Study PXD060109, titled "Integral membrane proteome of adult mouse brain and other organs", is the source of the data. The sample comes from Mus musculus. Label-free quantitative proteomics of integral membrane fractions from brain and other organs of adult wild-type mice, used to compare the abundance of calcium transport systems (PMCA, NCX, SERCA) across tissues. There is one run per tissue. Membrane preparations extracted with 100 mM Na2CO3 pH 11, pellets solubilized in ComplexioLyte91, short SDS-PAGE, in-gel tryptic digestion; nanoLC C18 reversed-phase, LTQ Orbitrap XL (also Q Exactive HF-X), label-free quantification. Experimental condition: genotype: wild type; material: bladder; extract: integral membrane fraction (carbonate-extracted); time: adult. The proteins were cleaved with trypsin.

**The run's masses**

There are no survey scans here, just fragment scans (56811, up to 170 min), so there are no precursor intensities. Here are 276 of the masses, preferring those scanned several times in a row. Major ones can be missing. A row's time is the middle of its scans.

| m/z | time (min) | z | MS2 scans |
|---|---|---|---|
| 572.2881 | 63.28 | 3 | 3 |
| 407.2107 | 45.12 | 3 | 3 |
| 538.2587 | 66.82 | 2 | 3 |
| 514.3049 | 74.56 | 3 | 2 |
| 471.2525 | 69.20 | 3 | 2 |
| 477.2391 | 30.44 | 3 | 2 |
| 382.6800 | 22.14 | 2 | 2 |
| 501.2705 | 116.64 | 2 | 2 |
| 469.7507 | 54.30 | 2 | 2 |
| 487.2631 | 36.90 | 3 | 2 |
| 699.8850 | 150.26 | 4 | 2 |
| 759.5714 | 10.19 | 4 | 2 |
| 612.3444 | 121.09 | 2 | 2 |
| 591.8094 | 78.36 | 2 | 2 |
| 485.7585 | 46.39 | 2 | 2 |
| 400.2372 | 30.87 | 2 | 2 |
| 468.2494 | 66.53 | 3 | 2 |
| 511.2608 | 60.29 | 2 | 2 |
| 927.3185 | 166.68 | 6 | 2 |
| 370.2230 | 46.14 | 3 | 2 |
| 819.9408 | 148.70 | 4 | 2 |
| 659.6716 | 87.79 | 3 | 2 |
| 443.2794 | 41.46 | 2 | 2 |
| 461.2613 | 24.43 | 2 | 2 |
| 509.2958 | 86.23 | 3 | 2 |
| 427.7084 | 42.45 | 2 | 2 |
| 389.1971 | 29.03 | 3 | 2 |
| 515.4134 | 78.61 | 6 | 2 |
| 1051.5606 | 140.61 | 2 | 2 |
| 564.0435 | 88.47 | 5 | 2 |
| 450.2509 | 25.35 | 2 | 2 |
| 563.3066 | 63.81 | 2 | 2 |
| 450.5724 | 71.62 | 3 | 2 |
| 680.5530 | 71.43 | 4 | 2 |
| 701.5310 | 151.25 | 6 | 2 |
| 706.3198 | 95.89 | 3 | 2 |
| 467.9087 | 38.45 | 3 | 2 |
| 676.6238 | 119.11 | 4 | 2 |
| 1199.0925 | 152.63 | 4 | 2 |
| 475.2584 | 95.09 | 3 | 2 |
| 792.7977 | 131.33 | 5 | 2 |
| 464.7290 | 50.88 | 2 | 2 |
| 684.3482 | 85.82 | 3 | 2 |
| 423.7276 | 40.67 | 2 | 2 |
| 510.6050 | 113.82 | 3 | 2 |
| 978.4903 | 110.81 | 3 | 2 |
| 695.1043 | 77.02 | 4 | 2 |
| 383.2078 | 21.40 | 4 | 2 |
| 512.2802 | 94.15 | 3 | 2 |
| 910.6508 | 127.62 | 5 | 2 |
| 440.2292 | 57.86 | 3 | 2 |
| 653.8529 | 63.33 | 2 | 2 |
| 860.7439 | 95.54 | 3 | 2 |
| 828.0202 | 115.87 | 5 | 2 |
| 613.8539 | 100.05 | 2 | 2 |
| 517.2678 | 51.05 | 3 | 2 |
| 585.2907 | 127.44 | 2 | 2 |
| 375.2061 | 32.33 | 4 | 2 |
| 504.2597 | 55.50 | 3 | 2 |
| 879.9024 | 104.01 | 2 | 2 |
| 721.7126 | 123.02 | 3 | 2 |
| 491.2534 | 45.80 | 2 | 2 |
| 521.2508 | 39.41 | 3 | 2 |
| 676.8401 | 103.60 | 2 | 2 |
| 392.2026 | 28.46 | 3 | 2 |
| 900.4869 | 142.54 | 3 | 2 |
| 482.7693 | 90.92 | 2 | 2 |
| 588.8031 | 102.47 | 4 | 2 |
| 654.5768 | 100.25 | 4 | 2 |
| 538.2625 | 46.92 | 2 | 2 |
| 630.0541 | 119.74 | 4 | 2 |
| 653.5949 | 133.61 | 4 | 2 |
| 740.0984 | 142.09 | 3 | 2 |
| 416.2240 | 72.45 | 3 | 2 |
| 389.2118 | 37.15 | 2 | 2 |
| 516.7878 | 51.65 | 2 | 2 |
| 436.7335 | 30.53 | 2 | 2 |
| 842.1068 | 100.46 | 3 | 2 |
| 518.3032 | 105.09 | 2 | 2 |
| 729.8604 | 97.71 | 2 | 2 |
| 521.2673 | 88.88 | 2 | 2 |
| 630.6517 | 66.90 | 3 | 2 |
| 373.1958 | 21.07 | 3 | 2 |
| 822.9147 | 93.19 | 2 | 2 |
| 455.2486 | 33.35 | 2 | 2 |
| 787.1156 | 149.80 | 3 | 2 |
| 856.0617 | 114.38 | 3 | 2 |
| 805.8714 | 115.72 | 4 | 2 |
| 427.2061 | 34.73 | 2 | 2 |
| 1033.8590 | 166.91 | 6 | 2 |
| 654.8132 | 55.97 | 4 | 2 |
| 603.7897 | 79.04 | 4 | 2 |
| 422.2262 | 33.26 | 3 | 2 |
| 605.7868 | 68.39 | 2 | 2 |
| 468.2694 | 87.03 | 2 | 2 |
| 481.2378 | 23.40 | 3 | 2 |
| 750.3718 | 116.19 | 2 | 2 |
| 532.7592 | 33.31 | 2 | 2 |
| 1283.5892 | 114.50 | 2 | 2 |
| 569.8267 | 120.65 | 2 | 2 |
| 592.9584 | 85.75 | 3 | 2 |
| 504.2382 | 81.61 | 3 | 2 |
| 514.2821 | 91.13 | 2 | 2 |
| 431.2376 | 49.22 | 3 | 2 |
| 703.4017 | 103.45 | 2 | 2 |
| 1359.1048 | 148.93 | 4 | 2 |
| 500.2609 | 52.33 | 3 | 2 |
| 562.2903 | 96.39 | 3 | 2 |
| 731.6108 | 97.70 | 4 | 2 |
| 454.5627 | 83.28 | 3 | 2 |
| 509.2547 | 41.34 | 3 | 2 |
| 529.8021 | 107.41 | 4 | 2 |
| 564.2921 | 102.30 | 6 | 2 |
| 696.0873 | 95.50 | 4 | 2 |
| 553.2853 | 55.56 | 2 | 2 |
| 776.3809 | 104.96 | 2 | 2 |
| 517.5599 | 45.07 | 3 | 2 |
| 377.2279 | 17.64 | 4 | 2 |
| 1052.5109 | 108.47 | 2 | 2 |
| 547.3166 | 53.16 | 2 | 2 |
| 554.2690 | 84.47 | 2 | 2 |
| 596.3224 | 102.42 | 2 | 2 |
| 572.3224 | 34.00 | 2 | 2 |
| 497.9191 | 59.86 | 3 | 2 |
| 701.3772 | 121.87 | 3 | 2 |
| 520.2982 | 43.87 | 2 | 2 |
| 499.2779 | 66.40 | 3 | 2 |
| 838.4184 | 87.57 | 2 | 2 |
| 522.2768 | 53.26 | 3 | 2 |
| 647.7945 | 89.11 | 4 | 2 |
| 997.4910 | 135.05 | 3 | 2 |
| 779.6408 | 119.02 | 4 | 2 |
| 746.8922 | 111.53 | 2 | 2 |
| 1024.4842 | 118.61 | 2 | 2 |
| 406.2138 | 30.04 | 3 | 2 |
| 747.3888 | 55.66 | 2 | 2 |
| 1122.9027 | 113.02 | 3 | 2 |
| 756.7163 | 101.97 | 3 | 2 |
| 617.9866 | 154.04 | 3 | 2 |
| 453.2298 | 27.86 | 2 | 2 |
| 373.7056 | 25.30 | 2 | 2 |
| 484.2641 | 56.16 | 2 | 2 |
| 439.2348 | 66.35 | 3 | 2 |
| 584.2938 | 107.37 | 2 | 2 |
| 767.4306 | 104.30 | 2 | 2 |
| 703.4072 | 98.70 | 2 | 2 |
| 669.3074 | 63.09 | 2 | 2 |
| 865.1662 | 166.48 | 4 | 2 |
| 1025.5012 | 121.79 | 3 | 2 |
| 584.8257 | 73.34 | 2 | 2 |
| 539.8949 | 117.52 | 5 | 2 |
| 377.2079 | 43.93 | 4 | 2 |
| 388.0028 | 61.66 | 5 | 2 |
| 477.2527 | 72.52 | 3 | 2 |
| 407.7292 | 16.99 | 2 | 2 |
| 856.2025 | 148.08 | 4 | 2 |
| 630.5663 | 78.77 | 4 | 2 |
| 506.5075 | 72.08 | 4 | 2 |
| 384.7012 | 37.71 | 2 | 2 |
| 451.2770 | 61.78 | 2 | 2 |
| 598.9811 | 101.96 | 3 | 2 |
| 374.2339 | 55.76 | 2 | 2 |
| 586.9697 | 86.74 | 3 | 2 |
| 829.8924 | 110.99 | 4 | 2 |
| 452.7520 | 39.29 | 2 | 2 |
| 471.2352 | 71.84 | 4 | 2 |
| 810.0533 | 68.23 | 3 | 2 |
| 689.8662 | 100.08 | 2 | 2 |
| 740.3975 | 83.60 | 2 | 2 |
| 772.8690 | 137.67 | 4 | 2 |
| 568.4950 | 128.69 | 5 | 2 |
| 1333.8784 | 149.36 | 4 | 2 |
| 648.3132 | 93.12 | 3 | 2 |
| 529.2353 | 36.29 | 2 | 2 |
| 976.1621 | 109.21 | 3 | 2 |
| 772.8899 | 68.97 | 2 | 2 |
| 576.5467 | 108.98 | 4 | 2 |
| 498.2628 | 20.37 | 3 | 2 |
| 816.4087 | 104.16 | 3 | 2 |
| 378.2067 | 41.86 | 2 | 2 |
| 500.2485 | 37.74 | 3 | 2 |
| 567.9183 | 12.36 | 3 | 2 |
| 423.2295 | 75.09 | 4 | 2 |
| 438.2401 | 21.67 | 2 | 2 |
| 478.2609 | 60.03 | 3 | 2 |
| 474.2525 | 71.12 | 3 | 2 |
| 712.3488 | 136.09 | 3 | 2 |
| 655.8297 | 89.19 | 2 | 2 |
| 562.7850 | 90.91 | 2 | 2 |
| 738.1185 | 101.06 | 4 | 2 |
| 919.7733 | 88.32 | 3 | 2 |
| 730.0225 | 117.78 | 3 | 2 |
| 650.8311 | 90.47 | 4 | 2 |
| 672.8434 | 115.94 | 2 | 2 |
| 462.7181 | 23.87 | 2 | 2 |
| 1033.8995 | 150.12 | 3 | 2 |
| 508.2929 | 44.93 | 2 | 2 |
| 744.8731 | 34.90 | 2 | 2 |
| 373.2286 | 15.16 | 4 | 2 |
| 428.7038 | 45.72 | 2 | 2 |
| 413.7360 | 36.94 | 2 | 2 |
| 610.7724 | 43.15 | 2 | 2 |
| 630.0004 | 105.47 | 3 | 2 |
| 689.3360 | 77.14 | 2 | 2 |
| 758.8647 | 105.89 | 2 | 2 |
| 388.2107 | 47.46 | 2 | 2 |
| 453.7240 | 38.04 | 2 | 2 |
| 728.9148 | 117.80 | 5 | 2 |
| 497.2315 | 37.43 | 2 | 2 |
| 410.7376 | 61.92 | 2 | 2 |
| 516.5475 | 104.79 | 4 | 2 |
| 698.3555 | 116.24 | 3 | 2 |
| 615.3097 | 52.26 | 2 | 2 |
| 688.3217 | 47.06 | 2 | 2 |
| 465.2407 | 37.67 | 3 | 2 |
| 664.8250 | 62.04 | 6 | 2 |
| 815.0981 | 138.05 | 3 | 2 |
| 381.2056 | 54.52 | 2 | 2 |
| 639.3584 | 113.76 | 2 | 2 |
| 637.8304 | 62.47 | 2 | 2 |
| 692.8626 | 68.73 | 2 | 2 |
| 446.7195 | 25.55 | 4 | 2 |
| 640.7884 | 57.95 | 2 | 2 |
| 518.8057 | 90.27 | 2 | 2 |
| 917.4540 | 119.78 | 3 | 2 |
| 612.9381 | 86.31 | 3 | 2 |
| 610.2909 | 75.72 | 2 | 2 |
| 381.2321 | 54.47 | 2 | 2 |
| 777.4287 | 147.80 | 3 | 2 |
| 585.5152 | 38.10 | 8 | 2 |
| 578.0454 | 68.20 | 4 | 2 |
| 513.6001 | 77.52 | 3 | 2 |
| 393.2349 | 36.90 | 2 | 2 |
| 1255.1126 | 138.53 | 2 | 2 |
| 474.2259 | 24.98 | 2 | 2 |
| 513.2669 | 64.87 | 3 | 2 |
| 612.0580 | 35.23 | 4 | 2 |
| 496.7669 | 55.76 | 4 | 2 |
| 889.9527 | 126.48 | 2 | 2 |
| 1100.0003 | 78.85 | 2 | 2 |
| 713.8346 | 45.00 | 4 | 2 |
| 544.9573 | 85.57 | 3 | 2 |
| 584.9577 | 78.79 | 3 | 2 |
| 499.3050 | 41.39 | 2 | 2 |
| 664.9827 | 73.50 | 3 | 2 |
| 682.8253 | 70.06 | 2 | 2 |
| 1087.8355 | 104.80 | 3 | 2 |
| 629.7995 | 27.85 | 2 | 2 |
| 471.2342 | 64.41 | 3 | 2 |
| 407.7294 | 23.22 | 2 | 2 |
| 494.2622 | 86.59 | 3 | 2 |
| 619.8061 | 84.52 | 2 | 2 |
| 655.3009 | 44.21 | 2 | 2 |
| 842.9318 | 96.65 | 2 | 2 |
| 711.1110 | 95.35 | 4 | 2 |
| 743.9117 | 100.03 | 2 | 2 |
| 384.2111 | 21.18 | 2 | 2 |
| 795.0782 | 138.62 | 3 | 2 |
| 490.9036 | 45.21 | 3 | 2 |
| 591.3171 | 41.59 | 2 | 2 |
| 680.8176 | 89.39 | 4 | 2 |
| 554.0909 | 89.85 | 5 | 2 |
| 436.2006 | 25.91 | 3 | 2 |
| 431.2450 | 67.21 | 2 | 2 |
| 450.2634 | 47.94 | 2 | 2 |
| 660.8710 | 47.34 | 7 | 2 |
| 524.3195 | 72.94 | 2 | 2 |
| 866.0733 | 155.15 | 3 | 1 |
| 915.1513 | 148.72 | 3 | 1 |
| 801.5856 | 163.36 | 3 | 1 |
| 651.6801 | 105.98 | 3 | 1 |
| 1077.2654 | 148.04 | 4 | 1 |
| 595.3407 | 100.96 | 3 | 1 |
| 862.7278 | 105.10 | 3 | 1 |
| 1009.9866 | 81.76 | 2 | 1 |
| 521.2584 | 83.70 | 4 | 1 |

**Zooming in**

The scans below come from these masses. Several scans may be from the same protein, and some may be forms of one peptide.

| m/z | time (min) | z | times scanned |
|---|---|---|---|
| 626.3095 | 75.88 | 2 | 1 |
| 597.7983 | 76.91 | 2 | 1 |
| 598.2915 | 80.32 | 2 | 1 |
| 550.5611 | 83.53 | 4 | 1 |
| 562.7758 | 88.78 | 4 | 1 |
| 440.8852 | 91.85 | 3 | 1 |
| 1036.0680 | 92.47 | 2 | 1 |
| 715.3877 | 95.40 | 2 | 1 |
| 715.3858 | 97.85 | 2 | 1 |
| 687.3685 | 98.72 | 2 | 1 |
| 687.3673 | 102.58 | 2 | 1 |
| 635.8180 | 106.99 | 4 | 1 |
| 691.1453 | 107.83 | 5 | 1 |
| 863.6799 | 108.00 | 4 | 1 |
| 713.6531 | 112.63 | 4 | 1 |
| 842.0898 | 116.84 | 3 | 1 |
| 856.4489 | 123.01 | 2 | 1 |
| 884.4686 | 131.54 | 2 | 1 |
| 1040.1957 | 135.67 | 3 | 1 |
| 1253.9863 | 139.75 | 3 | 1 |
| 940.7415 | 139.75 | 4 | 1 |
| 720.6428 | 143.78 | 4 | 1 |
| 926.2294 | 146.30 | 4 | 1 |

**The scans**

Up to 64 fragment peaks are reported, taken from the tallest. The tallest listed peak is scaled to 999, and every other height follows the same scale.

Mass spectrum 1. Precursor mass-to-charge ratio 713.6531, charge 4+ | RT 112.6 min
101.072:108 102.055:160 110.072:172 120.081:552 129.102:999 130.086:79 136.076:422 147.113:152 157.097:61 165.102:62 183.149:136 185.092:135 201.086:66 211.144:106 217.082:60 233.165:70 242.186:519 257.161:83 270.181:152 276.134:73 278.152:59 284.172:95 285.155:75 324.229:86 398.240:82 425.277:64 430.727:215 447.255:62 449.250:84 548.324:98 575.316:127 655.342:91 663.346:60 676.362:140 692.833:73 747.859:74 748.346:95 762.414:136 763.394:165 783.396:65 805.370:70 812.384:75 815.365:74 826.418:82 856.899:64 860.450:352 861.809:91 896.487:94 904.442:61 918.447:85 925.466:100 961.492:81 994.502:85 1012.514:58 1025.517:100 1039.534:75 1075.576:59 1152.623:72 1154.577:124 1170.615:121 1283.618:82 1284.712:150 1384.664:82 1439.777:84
Plausible peptides:
1. (+57.02)-VIQLNREELSSLKPILTPSTGAGVGSK (confidence 0.85)
2. something else (confidence 0.15)
Fragment annotation:
y1+ 147.113
y5+ 447.255
y7+ 575.316
y8+ 676.362
y9+ 763.394
y10+ 860.450
y10++ 430.727
y11+ 961.492
y14+ 1284.712
b1+ 157.097
b2+ 270.181
b3+ 398.240
b9+ 1152.623
b12+ 1439.777
y1-NH3+ 130.086
b11-NH3++ 655.342
a1+ 129.102
a2+ 242.186
internal PI-CO 183.149
internal PS 185.092
internal PI 211.144
internal GAGV 285.155
internal PIL 324.229
internal PILT 425.277
imm Q 101.072
imm E 102.055

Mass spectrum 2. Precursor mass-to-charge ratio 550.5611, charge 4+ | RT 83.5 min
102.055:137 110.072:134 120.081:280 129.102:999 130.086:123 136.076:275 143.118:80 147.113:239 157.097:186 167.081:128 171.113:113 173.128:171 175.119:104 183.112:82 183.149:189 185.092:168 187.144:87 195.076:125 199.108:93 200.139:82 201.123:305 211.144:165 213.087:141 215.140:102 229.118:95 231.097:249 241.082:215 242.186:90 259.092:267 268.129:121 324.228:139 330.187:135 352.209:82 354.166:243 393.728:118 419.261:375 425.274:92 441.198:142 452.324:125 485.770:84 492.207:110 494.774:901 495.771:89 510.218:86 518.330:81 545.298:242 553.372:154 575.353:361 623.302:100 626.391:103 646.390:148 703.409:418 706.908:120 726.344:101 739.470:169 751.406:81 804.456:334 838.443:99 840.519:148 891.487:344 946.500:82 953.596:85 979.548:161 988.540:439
Plausible peptides:
1. EELSSLKPILTPSTGAGVGSKK (confidence 0.99)
Fragment annotation:
y1+ 147.113
y4+ 419.261
y5+ 518.330
y6+ 575.353
y7+ 646.390
y8+ 703.409
y8++ 352.209
y9+ 804.456
y10+ 891.487
y11+ 988.540
y11++ 494.774
y11+++ 330.187
y12++ 545.298
y15++ 706.908
b2+ 259.092
y1-H2O+ 129.102
y1-NH3+ 130.086
y9-H2O++ 393.728
y11-H2O++ 485.770
b2-H2O+ 241.082
b3-H2O+ 354.166
b4-H2O+ 441.198
b9-H2O+ 979.548
a1+ 102.055
a2+ 231.097
internal GV 157.097
internal PS-H2O 167.081
internal TP-CO 171.113
internal LS-CO 173.128
internal LS-H2O 183.112
internal PI-CO 183.149
internal PS 185.092
internal LT-CO 187.144
internal TP 199.108
internal LS 201.123
internal PI 211.144
internal LT 215.140
internal LK 242.186
internal PIL 324.228
internal PILT 425.274
internal LKPI 452.324

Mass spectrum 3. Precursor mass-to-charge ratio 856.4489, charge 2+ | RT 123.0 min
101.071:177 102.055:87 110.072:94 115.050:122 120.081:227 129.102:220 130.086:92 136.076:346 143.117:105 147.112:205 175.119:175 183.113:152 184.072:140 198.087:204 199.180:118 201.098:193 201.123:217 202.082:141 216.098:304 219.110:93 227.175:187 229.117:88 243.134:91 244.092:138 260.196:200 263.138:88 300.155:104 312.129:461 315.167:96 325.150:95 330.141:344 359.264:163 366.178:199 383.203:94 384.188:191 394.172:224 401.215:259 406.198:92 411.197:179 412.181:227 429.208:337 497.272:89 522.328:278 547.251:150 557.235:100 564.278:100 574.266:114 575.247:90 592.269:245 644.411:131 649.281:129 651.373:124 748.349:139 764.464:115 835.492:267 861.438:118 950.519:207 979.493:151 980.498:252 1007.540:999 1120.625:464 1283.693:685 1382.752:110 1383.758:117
Plausible peptides:
1. GGSQVYIGN(+0.98)ALEYVLK (confidence 0.99)
Fragment annotation:
y1+ 147.112
y2+ 260.196
y3+ 359.264
y4+ 522.328
y5+ 651.373
y7+ 835.492
y8+ 950.519
y9+ 1007.540
y10+ 1120.625
y11+ 1283.693
y12+ 1382.752
b2+ 115.050
b3+ 202.082
b4+ 330.141
b5+ 429.208
b6+ 592.269
y1-H2O+ 129.102
y1-NH3+ 130.086
b3-H2O+ 184.072
b4-H2O+ 312.129
b5-H2O+ 411.197
b5-NH3+ 412.181
b6-H2O+ 574.266
b6-NH3+ 575.247
a5+ 401.215
a6+ 564.278
internal SQ-H2O 198.087
internal SQ 216.098
internal LE 243.134
internal GN(+0.98)A 244.092
internal VY 263.138
internal N(+0.98)AL 300.155
internal SQV 315.167
internal LEY 406.198
imm Q 101.071
imm E 102.055
imm Y 136.076
y12+ isotope 1383.758

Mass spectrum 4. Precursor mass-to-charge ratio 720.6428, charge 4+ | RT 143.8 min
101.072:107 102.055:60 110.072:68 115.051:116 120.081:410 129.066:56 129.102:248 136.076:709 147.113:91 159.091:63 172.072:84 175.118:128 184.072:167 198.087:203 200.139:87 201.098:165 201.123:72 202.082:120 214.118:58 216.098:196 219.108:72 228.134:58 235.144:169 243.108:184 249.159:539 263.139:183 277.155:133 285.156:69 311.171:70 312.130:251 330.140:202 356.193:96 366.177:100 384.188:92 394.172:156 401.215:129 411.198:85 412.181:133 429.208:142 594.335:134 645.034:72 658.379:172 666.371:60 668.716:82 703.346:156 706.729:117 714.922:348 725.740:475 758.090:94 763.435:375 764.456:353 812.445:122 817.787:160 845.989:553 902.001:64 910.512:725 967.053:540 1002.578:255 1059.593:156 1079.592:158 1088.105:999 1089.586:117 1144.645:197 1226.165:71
Against scan 3, the neutral mass is about 1167.66 Da heavier. Recurring here: that scan's b2+, b3+, b4+ and b5+.
Plausible peptides:
1. GGSQVYIGNALEYVLKNIFQRPLGSR (confidence 0.99)
Fragment annotation:
y1+ 175.118
y10++ 594.335
y11++ 658.379
y12++ 714.922
y13++ 764.456
y14++ 845.989
y15++ 910.512
y16++ 967.053
y16+++ 645.034
y17++ 1002.578
y17+++ 668.716
y18++ 1059.593
y18+++ 706.729
y19++ 1088.105
y19+++ 725.740
y20++ 1144.645
y20+++ 763.435
y21++ 1226.165
y21+++ 817.787
b2+ 115.051
b3+ 202.082
b4+ 330.140
b5+ 429.208
y15-NH3++ 902.001
y19-NH3++ 1079.592
b3-H2O+ 184.072
b4-H2O+ 312.130
b5-H2O+ 411.198
b5-NH3+ 412.181
a5+ 401.215
internal GN 172.072
internal SQ-H2O 198.087
internal QV-CO 200.139
internal SQ 216.098
internal QV 228.134
internal VY-CO 235.144
internal GNA 243.108
internal YI-CO 249.159
internal VY 263.139
internal YI 277.155
internal IGN 285.156
internal IGNA 356.193
imm Q 101.072
imm E 102.055
imm F 120.081
imm Y 136.076

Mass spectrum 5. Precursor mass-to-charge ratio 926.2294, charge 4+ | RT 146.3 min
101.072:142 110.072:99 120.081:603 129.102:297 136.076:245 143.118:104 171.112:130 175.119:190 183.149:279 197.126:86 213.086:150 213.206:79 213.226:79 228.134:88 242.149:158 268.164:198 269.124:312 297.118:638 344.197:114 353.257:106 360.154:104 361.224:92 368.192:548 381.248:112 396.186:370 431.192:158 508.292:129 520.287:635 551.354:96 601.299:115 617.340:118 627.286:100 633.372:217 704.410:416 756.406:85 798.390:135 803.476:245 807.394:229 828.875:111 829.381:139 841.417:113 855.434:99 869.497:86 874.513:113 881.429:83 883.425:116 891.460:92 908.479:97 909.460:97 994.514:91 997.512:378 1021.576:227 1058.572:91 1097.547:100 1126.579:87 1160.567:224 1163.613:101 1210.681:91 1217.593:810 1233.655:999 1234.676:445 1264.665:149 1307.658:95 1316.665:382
Plausible peptides:
1. (-17.03)-QGGAVPIGIGIGNADISEM(+15.99)QTISFIPDFAVAIPTFR (confidence 0.90)
Fragment annotation:
y1+ 175.119
y4+ 520.287
y5+ 633.372
y6+ 704.410
y7+ 803.476
y8+ 874.513
y9+ 1021.576
y11+ 1233.655
y11++ 617.340
b4+ 297.118
b5+ 396.186
y6-NH3++ 344.197
a4+ 269.124
a5+ 368.192
internal GAV 228.134
internal AVA 242.149
internal AVP 268.164
internal PDF 360.154
internal AVPI 381.248
internal PDFA 431.192
internal PIGIGI 551.354
internal PDFAVA 601.299
imm Q 101.072
imm F 120.081

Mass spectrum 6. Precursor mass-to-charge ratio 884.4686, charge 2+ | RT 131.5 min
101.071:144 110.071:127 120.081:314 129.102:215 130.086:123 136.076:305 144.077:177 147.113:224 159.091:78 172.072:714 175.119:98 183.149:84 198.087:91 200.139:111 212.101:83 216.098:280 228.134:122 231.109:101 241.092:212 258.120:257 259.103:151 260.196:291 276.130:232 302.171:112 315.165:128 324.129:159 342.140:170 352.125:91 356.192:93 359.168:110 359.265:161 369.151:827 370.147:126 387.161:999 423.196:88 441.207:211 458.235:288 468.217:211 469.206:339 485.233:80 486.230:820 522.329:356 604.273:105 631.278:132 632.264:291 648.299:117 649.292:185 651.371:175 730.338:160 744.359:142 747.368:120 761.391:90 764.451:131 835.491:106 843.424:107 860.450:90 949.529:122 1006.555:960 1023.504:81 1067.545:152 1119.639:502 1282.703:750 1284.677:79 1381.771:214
Compared with scan 3, this peptide measures about 56.04 Da heavier. Shared peaks include that scan's y1+, y2+, y3+, y4+, y5+ and y7+. Moved by the same mass: that scan's y8+ to 1006.555 (y9+ here).
Plausible peptides:
1. (+57.02)-GGSQVYIGNALEYVLK (confidence 0.60)
2. something else (confidence 0.40)
Fragment annotation:
y1+ 147.113
y2+ 260.196
y3+ 359.265
y4+ 522.329
y5+ 651.371
y6+ 764.451
y7+ 835.491
y8+ 949.529
y9+ 1006.555
y10+ 1119.639
y11+ 1282.703
y12+ 1381.771
b2+ 172.072
b3+ 259.103
b4+ 387.161
b5+ 486.230
b6+ 649.292
y1-H2O+ 129.102
y1-NH3+ 130.086
b3-H2O+ 241.092
b4-H2O+ 369.151
b5-H2O+ 468.217
b5-NH3+ 469.206
b6-H2O+ 631.278
b6-NH3+ 632.264
a2+ 144.077
a3+ 231.109
a4+ 359.168
a5+ 458.235
internal SQ-H2O 198.087
internal QV-CO 200.139
internal SQ 216.098
internal QV 228.134
internal SQV 315.165
internal IGNA 356.192
imm Q 101.071
imm Y 136.076

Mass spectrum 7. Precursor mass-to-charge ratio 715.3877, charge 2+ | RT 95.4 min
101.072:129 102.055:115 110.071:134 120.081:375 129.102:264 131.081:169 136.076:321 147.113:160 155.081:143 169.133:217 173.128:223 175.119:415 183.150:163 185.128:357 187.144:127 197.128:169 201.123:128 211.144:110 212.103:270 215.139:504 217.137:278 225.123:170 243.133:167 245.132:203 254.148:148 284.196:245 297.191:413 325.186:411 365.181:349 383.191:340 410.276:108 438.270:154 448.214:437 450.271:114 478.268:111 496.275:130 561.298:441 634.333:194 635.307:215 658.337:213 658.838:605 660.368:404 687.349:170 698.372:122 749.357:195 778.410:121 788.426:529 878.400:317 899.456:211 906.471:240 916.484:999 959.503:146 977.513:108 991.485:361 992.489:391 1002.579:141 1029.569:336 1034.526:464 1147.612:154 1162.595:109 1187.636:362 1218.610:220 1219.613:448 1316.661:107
Plausible peptides:
1. ELGTIQQVISE(+57.02)R (confidence 0.75)
2. something else (confidence 0.25)
Fragment annotation:
y1+ 175.119
y3+ 448.214
y4+ 561.298
y5+ 660.368
y6+ 788.426
y7+ 916.484
y8+ 1029.569
y10+ 1187.636
b2+ 243.133
y7-NH3+ 899.456
b2-H2O+ 225.123
b4-H2O+ 383.191
b5-H2O+ 496.275
a1+ 102.055
a2+ 215.139
imm Q 101.072

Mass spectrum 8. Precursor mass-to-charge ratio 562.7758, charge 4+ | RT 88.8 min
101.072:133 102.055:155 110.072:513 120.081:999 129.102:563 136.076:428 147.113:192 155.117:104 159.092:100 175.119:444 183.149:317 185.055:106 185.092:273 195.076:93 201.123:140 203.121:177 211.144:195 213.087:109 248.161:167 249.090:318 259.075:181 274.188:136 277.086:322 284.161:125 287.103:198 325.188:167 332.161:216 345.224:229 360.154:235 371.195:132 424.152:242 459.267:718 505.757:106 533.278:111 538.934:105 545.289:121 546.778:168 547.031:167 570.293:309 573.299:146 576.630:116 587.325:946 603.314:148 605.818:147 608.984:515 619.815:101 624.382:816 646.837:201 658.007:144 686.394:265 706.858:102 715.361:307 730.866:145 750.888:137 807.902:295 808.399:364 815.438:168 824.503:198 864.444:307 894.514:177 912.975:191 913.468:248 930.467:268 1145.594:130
Plausible peptides:
1. M(+15.99)EFPLNAHFSKDEVQNAVR (confidence 0.99)
Fragment annotation:
y1+ 175.119
y2+ 274.188
y3+ 345.224
y4+ 459.267
y5+ 587.325
y6+ 686.394
y7+ 815.438
y8+ 930.467
y10+ 1145.594
y10++ 573.299
y11++ 646.837
y12++ 715.361
y13++ 750.888
y14++ 807.902
y14+++ 538.934
y15++ 864.444
y15+++ 576.630
y16++ 912.975
y16+++ 608.984
y17+++ 658.007
b2+ 277.086
b3+ 424.152
y5-NH3+ 570.293
y12-NH3++ 706.858
b2-CH4SO+ 213.087
b2-H2O+ 259.075
b3-CH4SO+ 360.154
a2+ 249.090
p-CH4SO++++ 546.778
internal PL-CO 183.149
internal PL 211.144
internal PLN 325.188
imm Q 101.072
imm E 102.055
imm H 110.072
imm F 120.081
p-CH4SO++++ isotope 547.031
y14++ isotope 808.399

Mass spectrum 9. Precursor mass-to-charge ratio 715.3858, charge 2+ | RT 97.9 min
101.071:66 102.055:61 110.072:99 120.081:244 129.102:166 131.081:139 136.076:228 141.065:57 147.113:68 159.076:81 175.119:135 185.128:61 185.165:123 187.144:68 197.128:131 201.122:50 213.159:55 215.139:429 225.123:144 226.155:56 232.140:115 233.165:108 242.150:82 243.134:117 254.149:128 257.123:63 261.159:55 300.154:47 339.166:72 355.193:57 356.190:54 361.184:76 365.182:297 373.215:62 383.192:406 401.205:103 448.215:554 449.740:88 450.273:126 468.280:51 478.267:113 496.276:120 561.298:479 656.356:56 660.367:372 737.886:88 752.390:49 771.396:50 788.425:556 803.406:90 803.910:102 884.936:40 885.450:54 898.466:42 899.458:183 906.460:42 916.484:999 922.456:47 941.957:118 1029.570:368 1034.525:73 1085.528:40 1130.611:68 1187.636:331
Plausible peptides:
1. ELGTIQQVISE(+57.02)R (confidence 0.75)
2. something else (confidence 0.25)
Fragment annotation:
y1+ 175.119
y2+ 361.184
y3+ 448.215
y4+ 561.298
y5+ 660.367
y6+ 788.425
y7+ 916.484
y8+ 1029.570
y9+ 1130.611
y10+ 1187.636
b2+ 243.134
b3+ 300.154
b4+ 401.205
y6-NH3+ 771.396
y7-H2O+ 898.466
y7-NH3+ 899.458
y7-H2O++ 449.740
b2-H2O+ 225.123
b4-H2O+ 383.192
b5-H2O+ 496.276
b7-H2O+ 752.390
a1+ 102.055
a2+ 215.139
internal GT-CO 131.081
internal GT-H2O 141.065
internal GT 159.076
internal VI-CO 185.165
internal IS 201.122
internal VI 213.159
internal IQ 242.150
internal QQ 257.123
internal QQV 356.190
imm Q 101.071

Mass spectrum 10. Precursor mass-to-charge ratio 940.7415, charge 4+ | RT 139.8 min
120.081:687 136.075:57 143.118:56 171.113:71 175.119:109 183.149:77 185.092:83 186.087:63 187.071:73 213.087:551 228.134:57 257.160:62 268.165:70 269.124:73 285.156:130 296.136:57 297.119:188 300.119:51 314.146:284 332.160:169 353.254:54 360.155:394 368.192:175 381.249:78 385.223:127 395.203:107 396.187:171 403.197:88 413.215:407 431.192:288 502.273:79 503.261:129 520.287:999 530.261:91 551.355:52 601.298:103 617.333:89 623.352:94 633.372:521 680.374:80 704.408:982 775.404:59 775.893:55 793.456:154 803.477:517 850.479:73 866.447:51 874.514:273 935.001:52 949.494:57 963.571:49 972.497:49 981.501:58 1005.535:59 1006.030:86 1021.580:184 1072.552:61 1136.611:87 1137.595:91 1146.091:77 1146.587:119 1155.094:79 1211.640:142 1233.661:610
Plausible peptides: not identified

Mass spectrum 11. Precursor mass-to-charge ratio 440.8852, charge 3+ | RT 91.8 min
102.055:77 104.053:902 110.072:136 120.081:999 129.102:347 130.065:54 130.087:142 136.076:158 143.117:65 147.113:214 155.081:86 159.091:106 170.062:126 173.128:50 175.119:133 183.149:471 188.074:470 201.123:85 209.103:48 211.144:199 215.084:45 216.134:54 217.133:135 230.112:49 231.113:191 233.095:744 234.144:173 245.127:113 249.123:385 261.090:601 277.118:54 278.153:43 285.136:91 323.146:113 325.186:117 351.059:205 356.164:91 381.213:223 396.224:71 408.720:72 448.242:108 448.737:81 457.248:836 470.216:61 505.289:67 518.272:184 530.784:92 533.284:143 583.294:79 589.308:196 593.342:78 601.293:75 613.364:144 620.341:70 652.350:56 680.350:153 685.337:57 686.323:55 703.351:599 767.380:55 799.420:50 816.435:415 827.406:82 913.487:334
Plausible peptides:
1. MEFPLNAHFSK (confidence 0.99)
Fragment annotation:
y1+ 147.113
y2+ 234.144
y3+ 381.213
y4+ 518.272
y5+ 589.308
y6+ 703.351
y7+ 816.435
y7++ 408.720
y8+ 913.487
y8++ 457.248
y9++ 530.784
b2+ 261.090
y1-H2O+ 129.102
y1-NH3+ 130.087
y2-H2O+ 216.134
y6-H2O+ 685.337
y6-NH3+ 686.323
y8-H2O++ 448.242
y8-NH3++ 448.737
a2+ 233.095
internal PL-CO 183.149
internal AH 209.103
internal PL 211.144
internal FP-CO 217.133
internal FP 245.127
internal EF-CO 249.123
internal EF 277.118
internal HF 285.136
internal NAH 323.146
internal PLN 325.186
internal PLNA 396.224
internal NAHF 470.216
internal PLNAH 533.284
internal PLNAHF 680.350
imm E 102.055
imm M 104.053
imm H 110.072
imm F 120.081

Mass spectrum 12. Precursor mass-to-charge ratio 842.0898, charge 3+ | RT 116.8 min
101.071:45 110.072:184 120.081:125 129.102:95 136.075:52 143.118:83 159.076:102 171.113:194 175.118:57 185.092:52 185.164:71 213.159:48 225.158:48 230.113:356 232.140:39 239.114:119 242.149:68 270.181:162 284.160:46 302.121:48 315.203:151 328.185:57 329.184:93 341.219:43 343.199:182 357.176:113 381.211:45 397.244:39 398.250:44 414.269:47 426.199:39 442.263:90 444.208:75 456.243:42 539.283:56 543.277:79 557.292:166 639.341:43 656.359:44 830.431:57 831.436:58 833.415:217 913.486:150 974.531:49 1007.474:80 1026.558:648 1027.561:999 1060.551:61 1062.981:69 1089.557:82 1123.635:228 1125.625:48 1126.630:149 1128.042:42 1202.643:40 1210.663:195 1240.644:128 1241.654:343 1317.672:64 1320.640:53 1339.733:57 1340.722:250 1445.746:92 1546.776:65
Plausible peptides:
1. VAVIQFSEDSKMEFPLNAHFSK (confidence 0.90)
Fragment annotation:
y3+ 381.211
y8+ 913.486
y9+ 1060.551
y11+ 1320.640
y17++ 1007.474
y19++ 1128.042
b2+ 171.113
b3+ 270.181
y1-H2O+ 129.102
y18-NH3++ 1062.981
a2+ 143.118
imm Q 101.071
imm H 110.072
imm F 120.081

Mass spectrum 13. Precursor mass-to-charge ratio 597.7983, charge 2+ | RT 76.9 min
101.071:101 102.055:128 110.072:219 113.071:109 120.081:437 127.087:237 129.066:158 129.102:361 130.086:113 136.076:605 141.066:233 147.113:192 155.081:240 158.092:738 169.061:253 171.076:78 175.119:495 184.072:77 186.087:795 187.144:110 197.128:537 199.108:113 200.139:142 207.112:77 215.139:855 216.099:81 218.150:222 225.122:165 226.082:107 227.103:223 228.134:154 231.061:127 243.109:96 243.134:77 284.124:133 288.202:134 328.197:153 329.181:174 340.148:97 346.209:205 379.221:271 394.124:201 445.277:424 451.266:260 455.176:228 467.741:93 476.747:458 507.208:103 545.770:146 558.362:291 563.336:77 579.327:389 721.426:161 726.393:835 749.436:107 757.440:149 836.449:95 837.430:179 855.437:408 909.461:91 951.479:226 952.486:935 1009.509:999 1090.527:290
Plausible peptides:
1. NAGPEFQYIR (confidence 0.99)
Fragment annotation:
y1+ 175.119
y2+ 288.202
y3+ 451.266
y4+ 579.327
y5+ 726.393
y6+ 855.437
y7+ 952.486
y7++ 476.747
y8+ 1009.509
b2+ 186.087
b3+ 243.109
y6-H2O+ 837.430
y7-H2O++ 467.741
b2-NH3+ 169.061
b3-NH3+ 226.082
a2+ 158.092
internal GP-CO 127.087
internal AG 129.066
internal GP 155.081
internal PE-CO 199.108
internal PE 227.103
internal GPE 284.124
imm Q 101.071
imm E 102.055
imm F 120.081
imm Y 136.076

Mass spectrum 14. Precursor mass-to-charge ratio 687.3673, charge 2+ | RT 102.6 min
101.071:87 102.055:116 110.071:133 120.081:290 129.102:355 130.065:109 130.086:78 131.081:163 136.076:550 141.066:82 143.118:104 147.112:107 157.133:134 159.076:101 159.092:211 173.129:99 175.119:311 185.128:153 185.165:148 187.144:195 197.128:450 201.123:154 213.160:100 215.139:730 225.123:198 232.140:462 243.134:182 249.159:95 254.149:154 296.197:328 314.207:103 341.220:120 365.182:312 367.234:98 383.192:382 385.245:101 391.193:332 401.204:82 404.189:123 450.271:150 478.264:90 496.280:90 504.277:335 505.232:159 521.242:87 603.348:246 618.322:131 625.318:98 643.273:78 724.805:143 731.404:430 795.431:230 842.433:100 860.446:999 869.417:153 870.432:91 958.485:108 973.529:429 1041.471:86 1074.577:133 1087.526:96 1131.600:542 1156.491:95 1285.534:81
Plausible peptides:
1. ELGTIQ(+0.98)QVISER (confidence 0.99)
Fragment annotation:
y1+ 175.119
y3+ 391.193
y4+ 504.277
y5+ 603.348
y6+ 731.404
y7+ 860.446
y8+ 973.529
y9+ 1074.577
y10+ 1131.600
b2+ 243.134
b4+ 401.204
y7-H2O+ 842.433
y8-H2O++ 478.264
b2-H2O+ 225.123
b4-H2O+ 383.192
b5-H2O+ 496.280
b6-H2O+ 625.318
a1+ 102.055
a2+ 215.139
internal GT-CO 131.081
internal GT-H2O 141.066
internal GT 159.076
internal IS-CO 173.129
internal VI-CO 185.165
internal IS 201.123
internal VI 213.160
internal QVI 341.220
internal LGTI 385.245
imm Q 101.071

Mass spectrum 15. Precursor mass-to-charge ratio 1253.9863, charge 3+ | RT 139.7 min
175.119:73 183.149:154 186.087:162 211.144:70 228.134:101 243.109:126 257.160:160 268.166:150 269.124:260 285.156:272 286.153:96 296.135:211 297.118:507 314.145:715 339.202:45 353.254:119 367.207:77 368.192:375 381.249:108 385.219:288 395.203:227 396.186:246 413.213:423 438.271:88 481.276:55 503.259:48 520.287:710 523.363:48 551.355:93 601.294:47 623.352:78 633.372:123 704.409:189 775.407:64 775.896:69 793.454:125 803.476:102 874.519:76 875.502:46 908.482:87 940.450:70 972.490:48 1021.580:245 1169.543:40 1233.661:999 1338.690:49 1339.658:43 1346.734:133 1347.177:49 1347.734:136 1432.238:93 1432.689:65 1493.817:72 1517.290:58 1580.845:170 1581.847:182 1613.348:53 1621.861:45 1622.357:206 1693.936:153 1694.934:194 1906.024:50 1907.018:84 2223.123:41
Plausible peptides: not identified

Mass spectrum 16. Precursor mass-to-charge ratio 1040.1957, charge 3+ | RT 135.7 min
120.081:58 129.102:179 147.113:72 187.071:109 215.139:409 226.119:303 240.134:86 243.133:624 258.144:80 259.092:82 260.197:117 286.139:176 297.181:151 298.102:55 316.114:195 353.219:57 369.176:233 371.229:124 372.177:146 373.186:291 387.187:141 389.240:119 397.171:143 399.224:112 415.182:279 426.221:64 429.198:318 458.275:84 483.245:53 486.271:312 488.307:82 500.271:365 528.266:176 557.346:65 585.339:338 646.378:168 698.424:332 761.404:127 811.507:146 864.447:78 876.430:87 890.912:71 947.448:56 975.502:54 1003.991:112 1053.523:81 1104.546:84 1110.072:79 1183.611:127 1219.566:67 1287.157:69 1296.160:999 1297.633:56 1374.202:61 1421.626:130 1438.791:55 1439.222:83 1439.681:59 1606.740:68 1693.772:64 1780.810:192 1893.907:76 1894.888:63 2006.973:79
Plausible peptides:
1. IEEGVPQFLVLISSGKSDDEVDDSAVELK (confidence 0.99)
Fragment annotation:
y1+ 147.113
y2+ 260.197
y3+ 389.240
y4+ 488.307
y6+ 646.378
y7+ 761.404
y8+ 876.430
y9+ 975.502
y10+ 1104.546
y11+ 1219.566
y13+ 1421.626
y15+ 1606.740
y16+ 1693.772
y17+ 1780.810
y17++ 890.912
y18+ 1893.907
y18++ 947.448
y19+ 2006.973
y19++ 1003.991
y20++ 1053.523
y21++ 1110.072
y22++ 1183.611
y24++ 1296.160
y26++ 1374.202
b2+ 243.133
b3+ 372.177
b4+ 429.198
b5+ 528.266
y1-H2O+ 129.102
y3-H2O+ 371.229
y24-H2O++ 1287.157
a2+ 215.139
a5+ 500.271
internal EG 187.071
internal PQ 226.119
internal SAV-H2O 240.134
internal SAV 258.144
internal EE 259.092
internal EGV 286.139
internal EEG-H2O 298.102
internal EEG 316.114
internal PQF 373.186
internal SAVE 387.187
internal EEGV 415.182
internal PQFL 486.271
internal PQFLV 585.339
internal PQFLVL 698.424
imm F 120.081

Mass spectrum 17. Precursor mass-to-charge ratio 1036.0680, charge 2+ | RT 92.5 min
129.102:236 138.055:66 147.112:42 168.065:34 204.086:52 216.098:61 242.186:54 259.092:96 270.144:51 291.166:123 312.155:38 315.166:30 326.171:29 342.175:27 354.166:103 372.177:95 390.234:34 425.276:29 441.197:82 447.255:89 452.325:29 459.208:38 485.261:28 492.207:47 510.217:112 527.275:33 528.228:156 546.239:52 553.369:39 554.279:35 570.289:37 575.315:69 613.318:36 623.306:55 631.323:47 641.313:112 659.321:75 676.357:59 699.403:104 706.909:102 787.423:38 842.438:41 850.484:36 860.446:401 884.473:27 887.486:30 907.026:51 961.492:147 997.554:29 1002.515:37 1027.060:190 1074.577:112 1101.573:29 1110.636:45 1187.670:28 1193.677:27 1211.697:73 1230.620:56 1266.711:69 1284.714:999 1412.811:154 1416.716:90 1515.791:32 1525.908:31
Against scan 2, the neutral mass is about 128.09 Da lighter. Recurring here: scan 2's b2+ and y1+. Shifted by that mass: scan 2's y4+ to 291.166 (y3+ here), y5+ to 390.234 (y4+ here), y6+ to 447.255 (y5+ here), y8+ to 575.315 (y7+ here), y9+ to 676.357 (y8+ here).
Plausible peptides:
1. EELSSLKPILTPSTGAGVGSK (confidence 0.99)
Fragment annotation:
y1+ 147.112
y3+ 291.166
y4+ 390.234
y5+ 447.255
y7+ 575.315
y8+ 676.357
y10+ 860.446
y11+ 961.492
y12+ 1074.577
y13+ 1187.670
y14+ 1284.714
y15+ 1412.811
y15++ 706.909
y16+ 1525.908
y18++ 850.484
y19++ 907.026
b2+ 259.092
b3+ 372.177
b4+ 459.208
b5+ 546.239
b6+ 659.321
b7+ 787.423
b8+ 884.473
b9+ 997.554
b10+ 1110.636
b11+ 1211.697
y1-H2O+ 129.102
y10-H2O+ 842.438
y14-H2O+ 1266.711
b3-H2O+ 354.166
b4-H2O+ 441.197
b5-H2O+ 528.228
b6-H2O+ 641.313
b11-H2O+ 1193.677
p-H2O++ 1027.060
internal LK 242.186
internal PILT 425.276
internal LKPI 452.325

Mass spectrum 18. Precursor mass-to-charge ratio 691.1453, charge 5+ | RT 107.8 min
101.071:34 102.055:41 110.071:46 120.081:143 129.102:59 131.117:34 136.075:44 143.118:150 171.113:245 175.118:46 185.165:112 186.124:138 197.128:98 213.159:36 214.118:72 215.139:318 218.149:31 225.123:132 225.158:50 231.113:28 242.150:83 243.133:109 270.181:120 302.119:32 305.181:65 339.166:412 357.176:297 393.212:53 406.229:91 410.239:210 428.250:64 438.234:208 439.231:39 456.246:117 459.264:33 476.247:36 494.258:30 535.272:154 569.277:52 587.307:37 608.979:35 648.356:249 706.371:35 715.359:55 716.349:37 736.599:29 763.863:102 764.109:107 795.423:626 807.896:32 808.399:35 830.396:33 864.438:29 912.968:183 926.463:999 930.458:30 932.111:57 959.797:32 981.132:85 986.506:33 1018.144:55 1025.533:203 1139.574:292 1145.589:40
Against scan 8, this peptide measures about 1203.62 Da heavier. Shared peaks include scan 8's y4+, y8+, y10+, y12++, y14++, y15++, y16++ and y16+++.
Plausible peptides:
1. VAVIQFSEDSKM(+15.99)EFPLNAHFSKDEVQNAVR (confidence 0.90)
Fragment annotation:
y1+ 175.118
y4+ 459.264
y8+ 930.458
y10+ 1145.589
y12++ 715.359
y14++ 807.896
y15++ 864.438
y16++ 912.968
y16+++ 608.979
y17++ 986.506
y24+++ 932.111
y25+++ 981.132
b2+ 171.113
b3+ 270.181
a2+ 143.118
imm Q 101.071
imm E 102.055
imm H 110.071
imm F 120.081
y14++ isotope 808.399

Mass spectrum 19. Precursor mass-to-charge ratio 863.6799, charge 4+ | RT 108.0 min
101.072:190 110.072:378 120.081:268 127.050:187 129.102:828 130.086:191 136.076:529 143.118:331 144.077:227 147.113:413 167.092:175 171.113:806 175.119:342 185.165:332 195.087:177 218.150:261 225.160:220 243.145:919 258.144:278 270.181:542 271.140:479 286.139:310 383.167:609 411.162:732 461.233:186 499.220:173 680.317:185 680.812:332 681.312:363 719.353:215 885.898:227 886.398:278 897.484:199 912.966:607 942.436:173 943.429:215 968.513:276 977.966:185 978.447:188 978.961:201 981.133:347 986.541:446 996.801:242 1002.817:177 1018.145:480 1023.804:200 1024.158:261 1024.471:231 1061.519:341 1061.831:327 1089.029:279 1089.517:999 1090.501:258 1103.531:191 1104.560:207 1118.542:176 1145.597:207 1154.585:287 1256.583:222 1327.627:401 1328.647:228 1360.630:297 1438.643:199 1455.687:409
The same neutral mass as scan 18, in a different charge state and at about the same time. Recurring here: that scan's b2+, b3+, y1+, y10+, y16++ and y25+++.
Plausible peptides:
1. VAVIQFSEDSKM(+15.99)EFPLNAHFSKDEVQNAVR (confidence 0.60)
2. something else (confidence 0.40)
Fragment annotation:
y1+ 175.119
y10+ 1145.597
y16++ 912.966
y25+++ 981.133
y26+++ 1023.804
y27+++ 1061.519
b2+ 171.113
b3+ 270.181
a2+ 143.118
imm Q 101.072
imm H 110.072
imm F 120.081

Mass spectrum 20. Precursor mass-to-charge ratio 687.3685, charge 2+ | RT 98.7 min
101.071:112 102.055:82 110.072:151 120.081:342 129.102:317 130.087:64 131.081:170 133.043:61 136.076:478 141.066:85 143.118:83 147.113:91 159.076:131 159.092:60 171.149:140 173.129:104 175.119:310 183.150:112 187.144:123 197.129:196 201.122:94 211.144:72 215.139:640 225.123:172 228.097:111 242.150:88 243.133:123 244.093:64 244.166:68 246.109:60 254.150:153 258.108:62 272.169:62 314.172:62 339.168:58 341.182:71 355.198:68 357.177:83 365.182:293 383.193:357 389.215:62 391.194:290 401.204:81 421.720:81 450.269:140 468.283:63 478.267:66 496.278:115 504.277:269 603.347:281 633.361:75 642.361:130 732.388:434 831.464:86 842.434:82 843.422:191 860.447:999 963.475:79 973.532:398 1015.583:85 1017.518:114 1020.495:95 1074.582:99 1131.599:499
Same precursor as scan 14, but 4 min earlier. A modification may sit on another residue here, which would move the fragments between the two sites. The peaks in common include scan 14's y1+, y3+, y4+, y5+, y7+, y8+, y9+ and y10+.
Plausible peptides:
1. ELGTIQQ(+0.98)VISER (confidence 0.99)
Fragment annotation:
y1+ 175.119
y3+ 391.194
y4+ 504.277
y5+ 603.347
y6+ 732.388
y7+ 860.447
y8+ 973.532
y9+ 1074.582
y10+ 1131.599
b2+ 243.133
b4+ 401.204
y7-H2O+ 842.434
y7-NH3+ 843.422
y7-H2O++ 421.720
y8-H2O++ 478.267
b2-H2O+ 225.123
b4-H2O+ 383.193
b5-H2O+ 496.278
a1+ 102.055
a2+ 215.139
internal GT-CO 131.081
internal GT-H2O 141.066
internal GT 159.076
internal IS-CO 173.129
internal IS 201.122
internal IQ 242.150
internal QQ(+0.98) 258.108
internal QQ(+0.98)V 357.177
imm Q 101.071

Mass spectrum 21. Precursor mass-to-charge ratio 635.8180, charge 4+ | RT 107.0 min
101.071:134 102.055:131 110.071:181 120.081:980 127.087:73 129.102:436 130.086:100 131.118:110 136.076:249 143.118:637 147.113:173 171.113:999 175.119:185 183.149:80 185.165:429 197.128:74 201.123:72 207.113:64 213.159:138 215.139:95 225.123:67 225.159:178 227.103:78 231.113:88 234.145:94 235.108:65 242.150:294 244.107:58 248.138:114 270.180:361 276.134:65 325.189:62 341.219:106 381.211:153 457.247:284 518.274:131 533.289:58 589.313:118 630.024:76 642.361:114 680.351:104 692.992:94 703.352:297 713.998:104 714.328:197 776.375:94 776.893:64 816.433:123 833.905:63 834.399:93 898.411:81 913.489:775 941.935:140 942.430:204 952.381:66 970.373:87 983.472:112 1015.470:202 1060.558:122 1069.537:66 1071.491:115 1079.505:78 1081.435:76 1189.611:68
Compared with scan 12, the neutral mass is about 16.00 Da heavier. The peaks in common include scan 12's b2+, b3+, y3+, y8+ and y9+. Moved by the same mass, divided by the ion's charge: scan 12's y17++ to 1015.470.
Plausible peptides:
1. VAVIQFSEDSKM(+15.99)EFPLNAHFSK (confidence 0.99)
Fragment annotation:
y1+ 147.113
y2+ 234.145
y3+ 381.211
y4+ 518.274
y5+ 589.313
y6+ 703.352
y7+ 816.433
y8+ 913.489
y8++ 457.247
y9+ 1060.558
y10+ 1189.611
y13++ 776.375
y14++ 833.905
y15++ 898.411
y16++ 941.935
y17++ 1015.470
y18++ 1079.505
b2+ 171.113
b3+ 270.180
y1-H2O+ 129.102
y1-NH3+ 130.086
y17-CH4SO++ 983.472
a2+ 143.118
internal VI-CO 185.165
internal FS-CO 207.113
internal VI 213.159
internal FS 235.108
internal IQ 242.150
internal QF-CO 248.138
internal QF 276.134
internal PLN 325.189
internal VIQ 341.219
internal PLNAHF 680.351
imm Q 101.071
imm E 102.055
imm H 110.071
imm F 120.081
y14++ isotope 834.399
y16++ isotope 942.430

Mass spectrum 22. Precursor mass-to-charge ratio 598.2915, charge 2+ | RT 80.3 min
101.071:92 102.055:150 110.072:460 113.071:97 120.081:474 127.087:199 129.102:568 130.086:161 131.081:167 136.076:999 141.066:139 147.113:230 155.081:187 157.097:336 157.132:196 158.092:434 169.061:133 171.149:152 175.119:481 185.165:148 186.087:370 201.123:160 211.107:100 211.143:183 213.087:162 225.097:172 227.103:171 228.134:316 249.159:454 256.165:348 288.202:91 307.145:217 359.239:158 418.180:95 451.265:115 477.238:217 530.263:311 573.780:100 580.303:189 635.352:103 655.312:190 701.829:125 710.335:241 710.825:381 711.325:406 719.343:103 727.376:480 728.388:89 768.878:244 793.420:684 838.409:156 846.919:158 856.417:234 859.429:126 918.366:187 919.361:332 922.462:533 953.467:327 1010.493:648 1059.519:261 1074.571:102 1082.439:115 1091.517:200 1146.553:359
Relative to scan 13, this peptide measures about 0.99 Da heavier. Shared peaks include scan 13's b2+, y1+, y2+ and y3+. Shifted by that mass, divided by the ion's charge: scan 13's y4+ to 580.303, y5+ to 727.376, y6+ to 856.417, y7+ to 953.467, y7++ to 477.238.
Plausible peptides:
1. NAGPEFQ(+0.98)YIR (confidence 0.99)
Fragment annotation:
y1+ 175.119
y2+ 288.202
y3+ 451.265
y4+ 580.303
y5+ 727.376
y6+ 856.417
y7+ 953.467
y7++ 477.238
y8+ 1010.493
b2+ 186.087
y6-H2O+ 838.409
b2-NH3+ 169.061
b3-H2O+ 225.097
a2+ 158.092
imm E 102.055
imm F 120.081
imm Y 136.076

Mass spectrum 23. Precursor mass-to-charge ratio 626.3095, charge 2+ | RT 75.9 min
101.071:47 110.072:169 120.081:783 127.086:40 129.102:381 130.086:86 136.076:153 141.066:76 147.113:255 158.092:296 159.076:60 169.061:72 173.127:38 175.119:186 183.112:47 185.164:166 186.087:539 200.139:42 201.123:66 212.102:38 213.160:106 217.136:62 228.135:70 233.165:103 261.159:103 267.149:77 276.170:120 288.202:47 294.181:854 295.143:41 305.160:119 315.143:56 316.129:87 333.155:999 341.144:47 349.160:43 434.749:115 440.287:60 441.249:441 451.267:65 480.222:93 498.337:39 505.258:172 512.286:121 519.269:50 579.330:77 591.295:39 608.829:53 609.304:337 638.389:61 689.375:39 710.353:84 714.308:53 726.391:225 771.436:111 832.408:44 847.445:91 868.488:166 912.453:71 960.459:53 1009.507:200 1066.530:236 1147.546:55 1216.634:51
Against scan 13, this peptide measures about 57.02 Da heavier. Shared peaks include that scan's b2+, y1+, y2+, y3+, y4+ and y5+. Moved by the same mass, divided by the ion's charge: that scan's y6+ to 912.453, y7+ to 1009.507, y7++ to 505.258, y8+ to 1066.530.
Plausible peptides:
1. NAGPE(+57.02)FQYIR (confidence 0.90)
Fragment annotation:
y1+ 175.119
y2+ 288.202
y3+ 451.267
y4+ 579.330
y5+ 726.391
y6+ 912.453
y7+ 1009.507
y7++ 505.258
y8+ 1066.530
b2+ 186.087
b2-NH3+ 169.061
a2+ 158.092
internal GPE(+57.02) 341.144
imm Q 101.071
imm F 120.081
imm Y 136.076

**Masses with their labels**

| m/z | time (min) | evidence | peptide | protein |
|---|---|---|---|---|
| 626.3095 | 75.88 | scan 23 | NAGPE(+57.02)FQYIR | Col6a3 |
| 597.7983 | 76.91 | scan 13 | NAGPEFQYIR | Col6a3 |
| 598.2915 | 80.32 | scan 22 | NAGPEFQ(+0.98)YIR | Col6a3 |
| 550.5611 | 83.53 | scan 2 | EELSSLKPILTPSTGAGVGSKK | Col6a3 |
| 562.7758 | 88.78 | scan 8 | M(+15.99)EFPLNAHFSKDEVQNAVR | Col6a3 |
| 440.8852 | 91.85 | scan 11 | MEFPLNAHFSK | Col6a3 |
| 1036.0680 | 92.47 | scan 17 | EELSSLKPILTPSTGAGVGSK | Col6a3 |
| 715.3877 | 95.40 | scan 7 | ELGTIQQVISE(+57.02)R (uncertain) | Col6a3, if the peptide is right |
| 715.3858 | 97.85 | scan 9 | ELGTIQQVISE(+57.02)R (uncertain) | Col6a3, if the peptide is right |
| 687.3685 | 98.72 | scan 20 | ELGTIQQ(+0.98)VISER | Col6a3 |
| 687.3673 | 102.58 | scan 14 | ELGTIQ(+0.98)QVISER | Col6a3 |
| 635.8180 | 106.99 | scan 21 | VAVIQFSEDSKM(+15.99)EFPLNAHFSK | Col6a3 |
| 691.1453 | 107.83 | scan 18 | VAVIQFSEDSKM(+15.99)EFPLNAHFSKDEVQNAVR | Col6a3 |
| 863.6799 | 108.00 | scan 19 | VAVIQFSEDSKM(+15.99)EFPLNAHFSKDEVQNAVR (uncertain) | Col6a3, if the peptide is right |
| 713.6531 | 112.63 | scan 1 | (+57.02)-VIQLNREELSSLKPILTPSTGAGVGSK | Col6a3 |
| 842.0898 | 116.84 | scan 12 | VAVIQFSEDSKMEFPLNAHFSK | Col6a3 |
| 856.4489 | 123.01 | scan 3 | GGSQVYIGN(+0.98)ALEYVLK | Col6a3 |
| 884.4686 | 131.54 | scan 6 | (+57.02)-GGSQVYIGNALEYVLK (uncertain) | Col6a3, if the peptide is right |
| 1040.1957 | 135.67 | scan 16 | IEEGVPQFLVLISSGKSDDEVDDSAVELK | Col6a3 |
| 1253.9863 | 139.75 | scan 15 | unknown | - |
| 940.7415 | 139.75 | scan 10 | unknown | - |
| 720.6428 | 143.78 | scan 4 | GGSQVYIGNALEYVLKNIFQRPLGSR | Col6a3 |
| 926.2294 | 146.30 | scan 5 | (-17.03)-QGGAVPIGIGIGNADISEM(+15.99)QTISFIPDFAVAIPTFR | Col6a3 |

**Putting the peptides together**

- Scans 1, 2, 3, 4, 5, 8, 11, 12, 13, 14, 16, 17, 18, 20, 21, 22 and 23: 13 peptides of Collagen alpha-3(VI) chain (Col6a3, E9PWQ3). These scans cover residues 1154-1229, 1240-1249, 1268-1297 and 1303-1357 of its 3284 residues. Scans 6, 7, 9 and 19 may belong here too.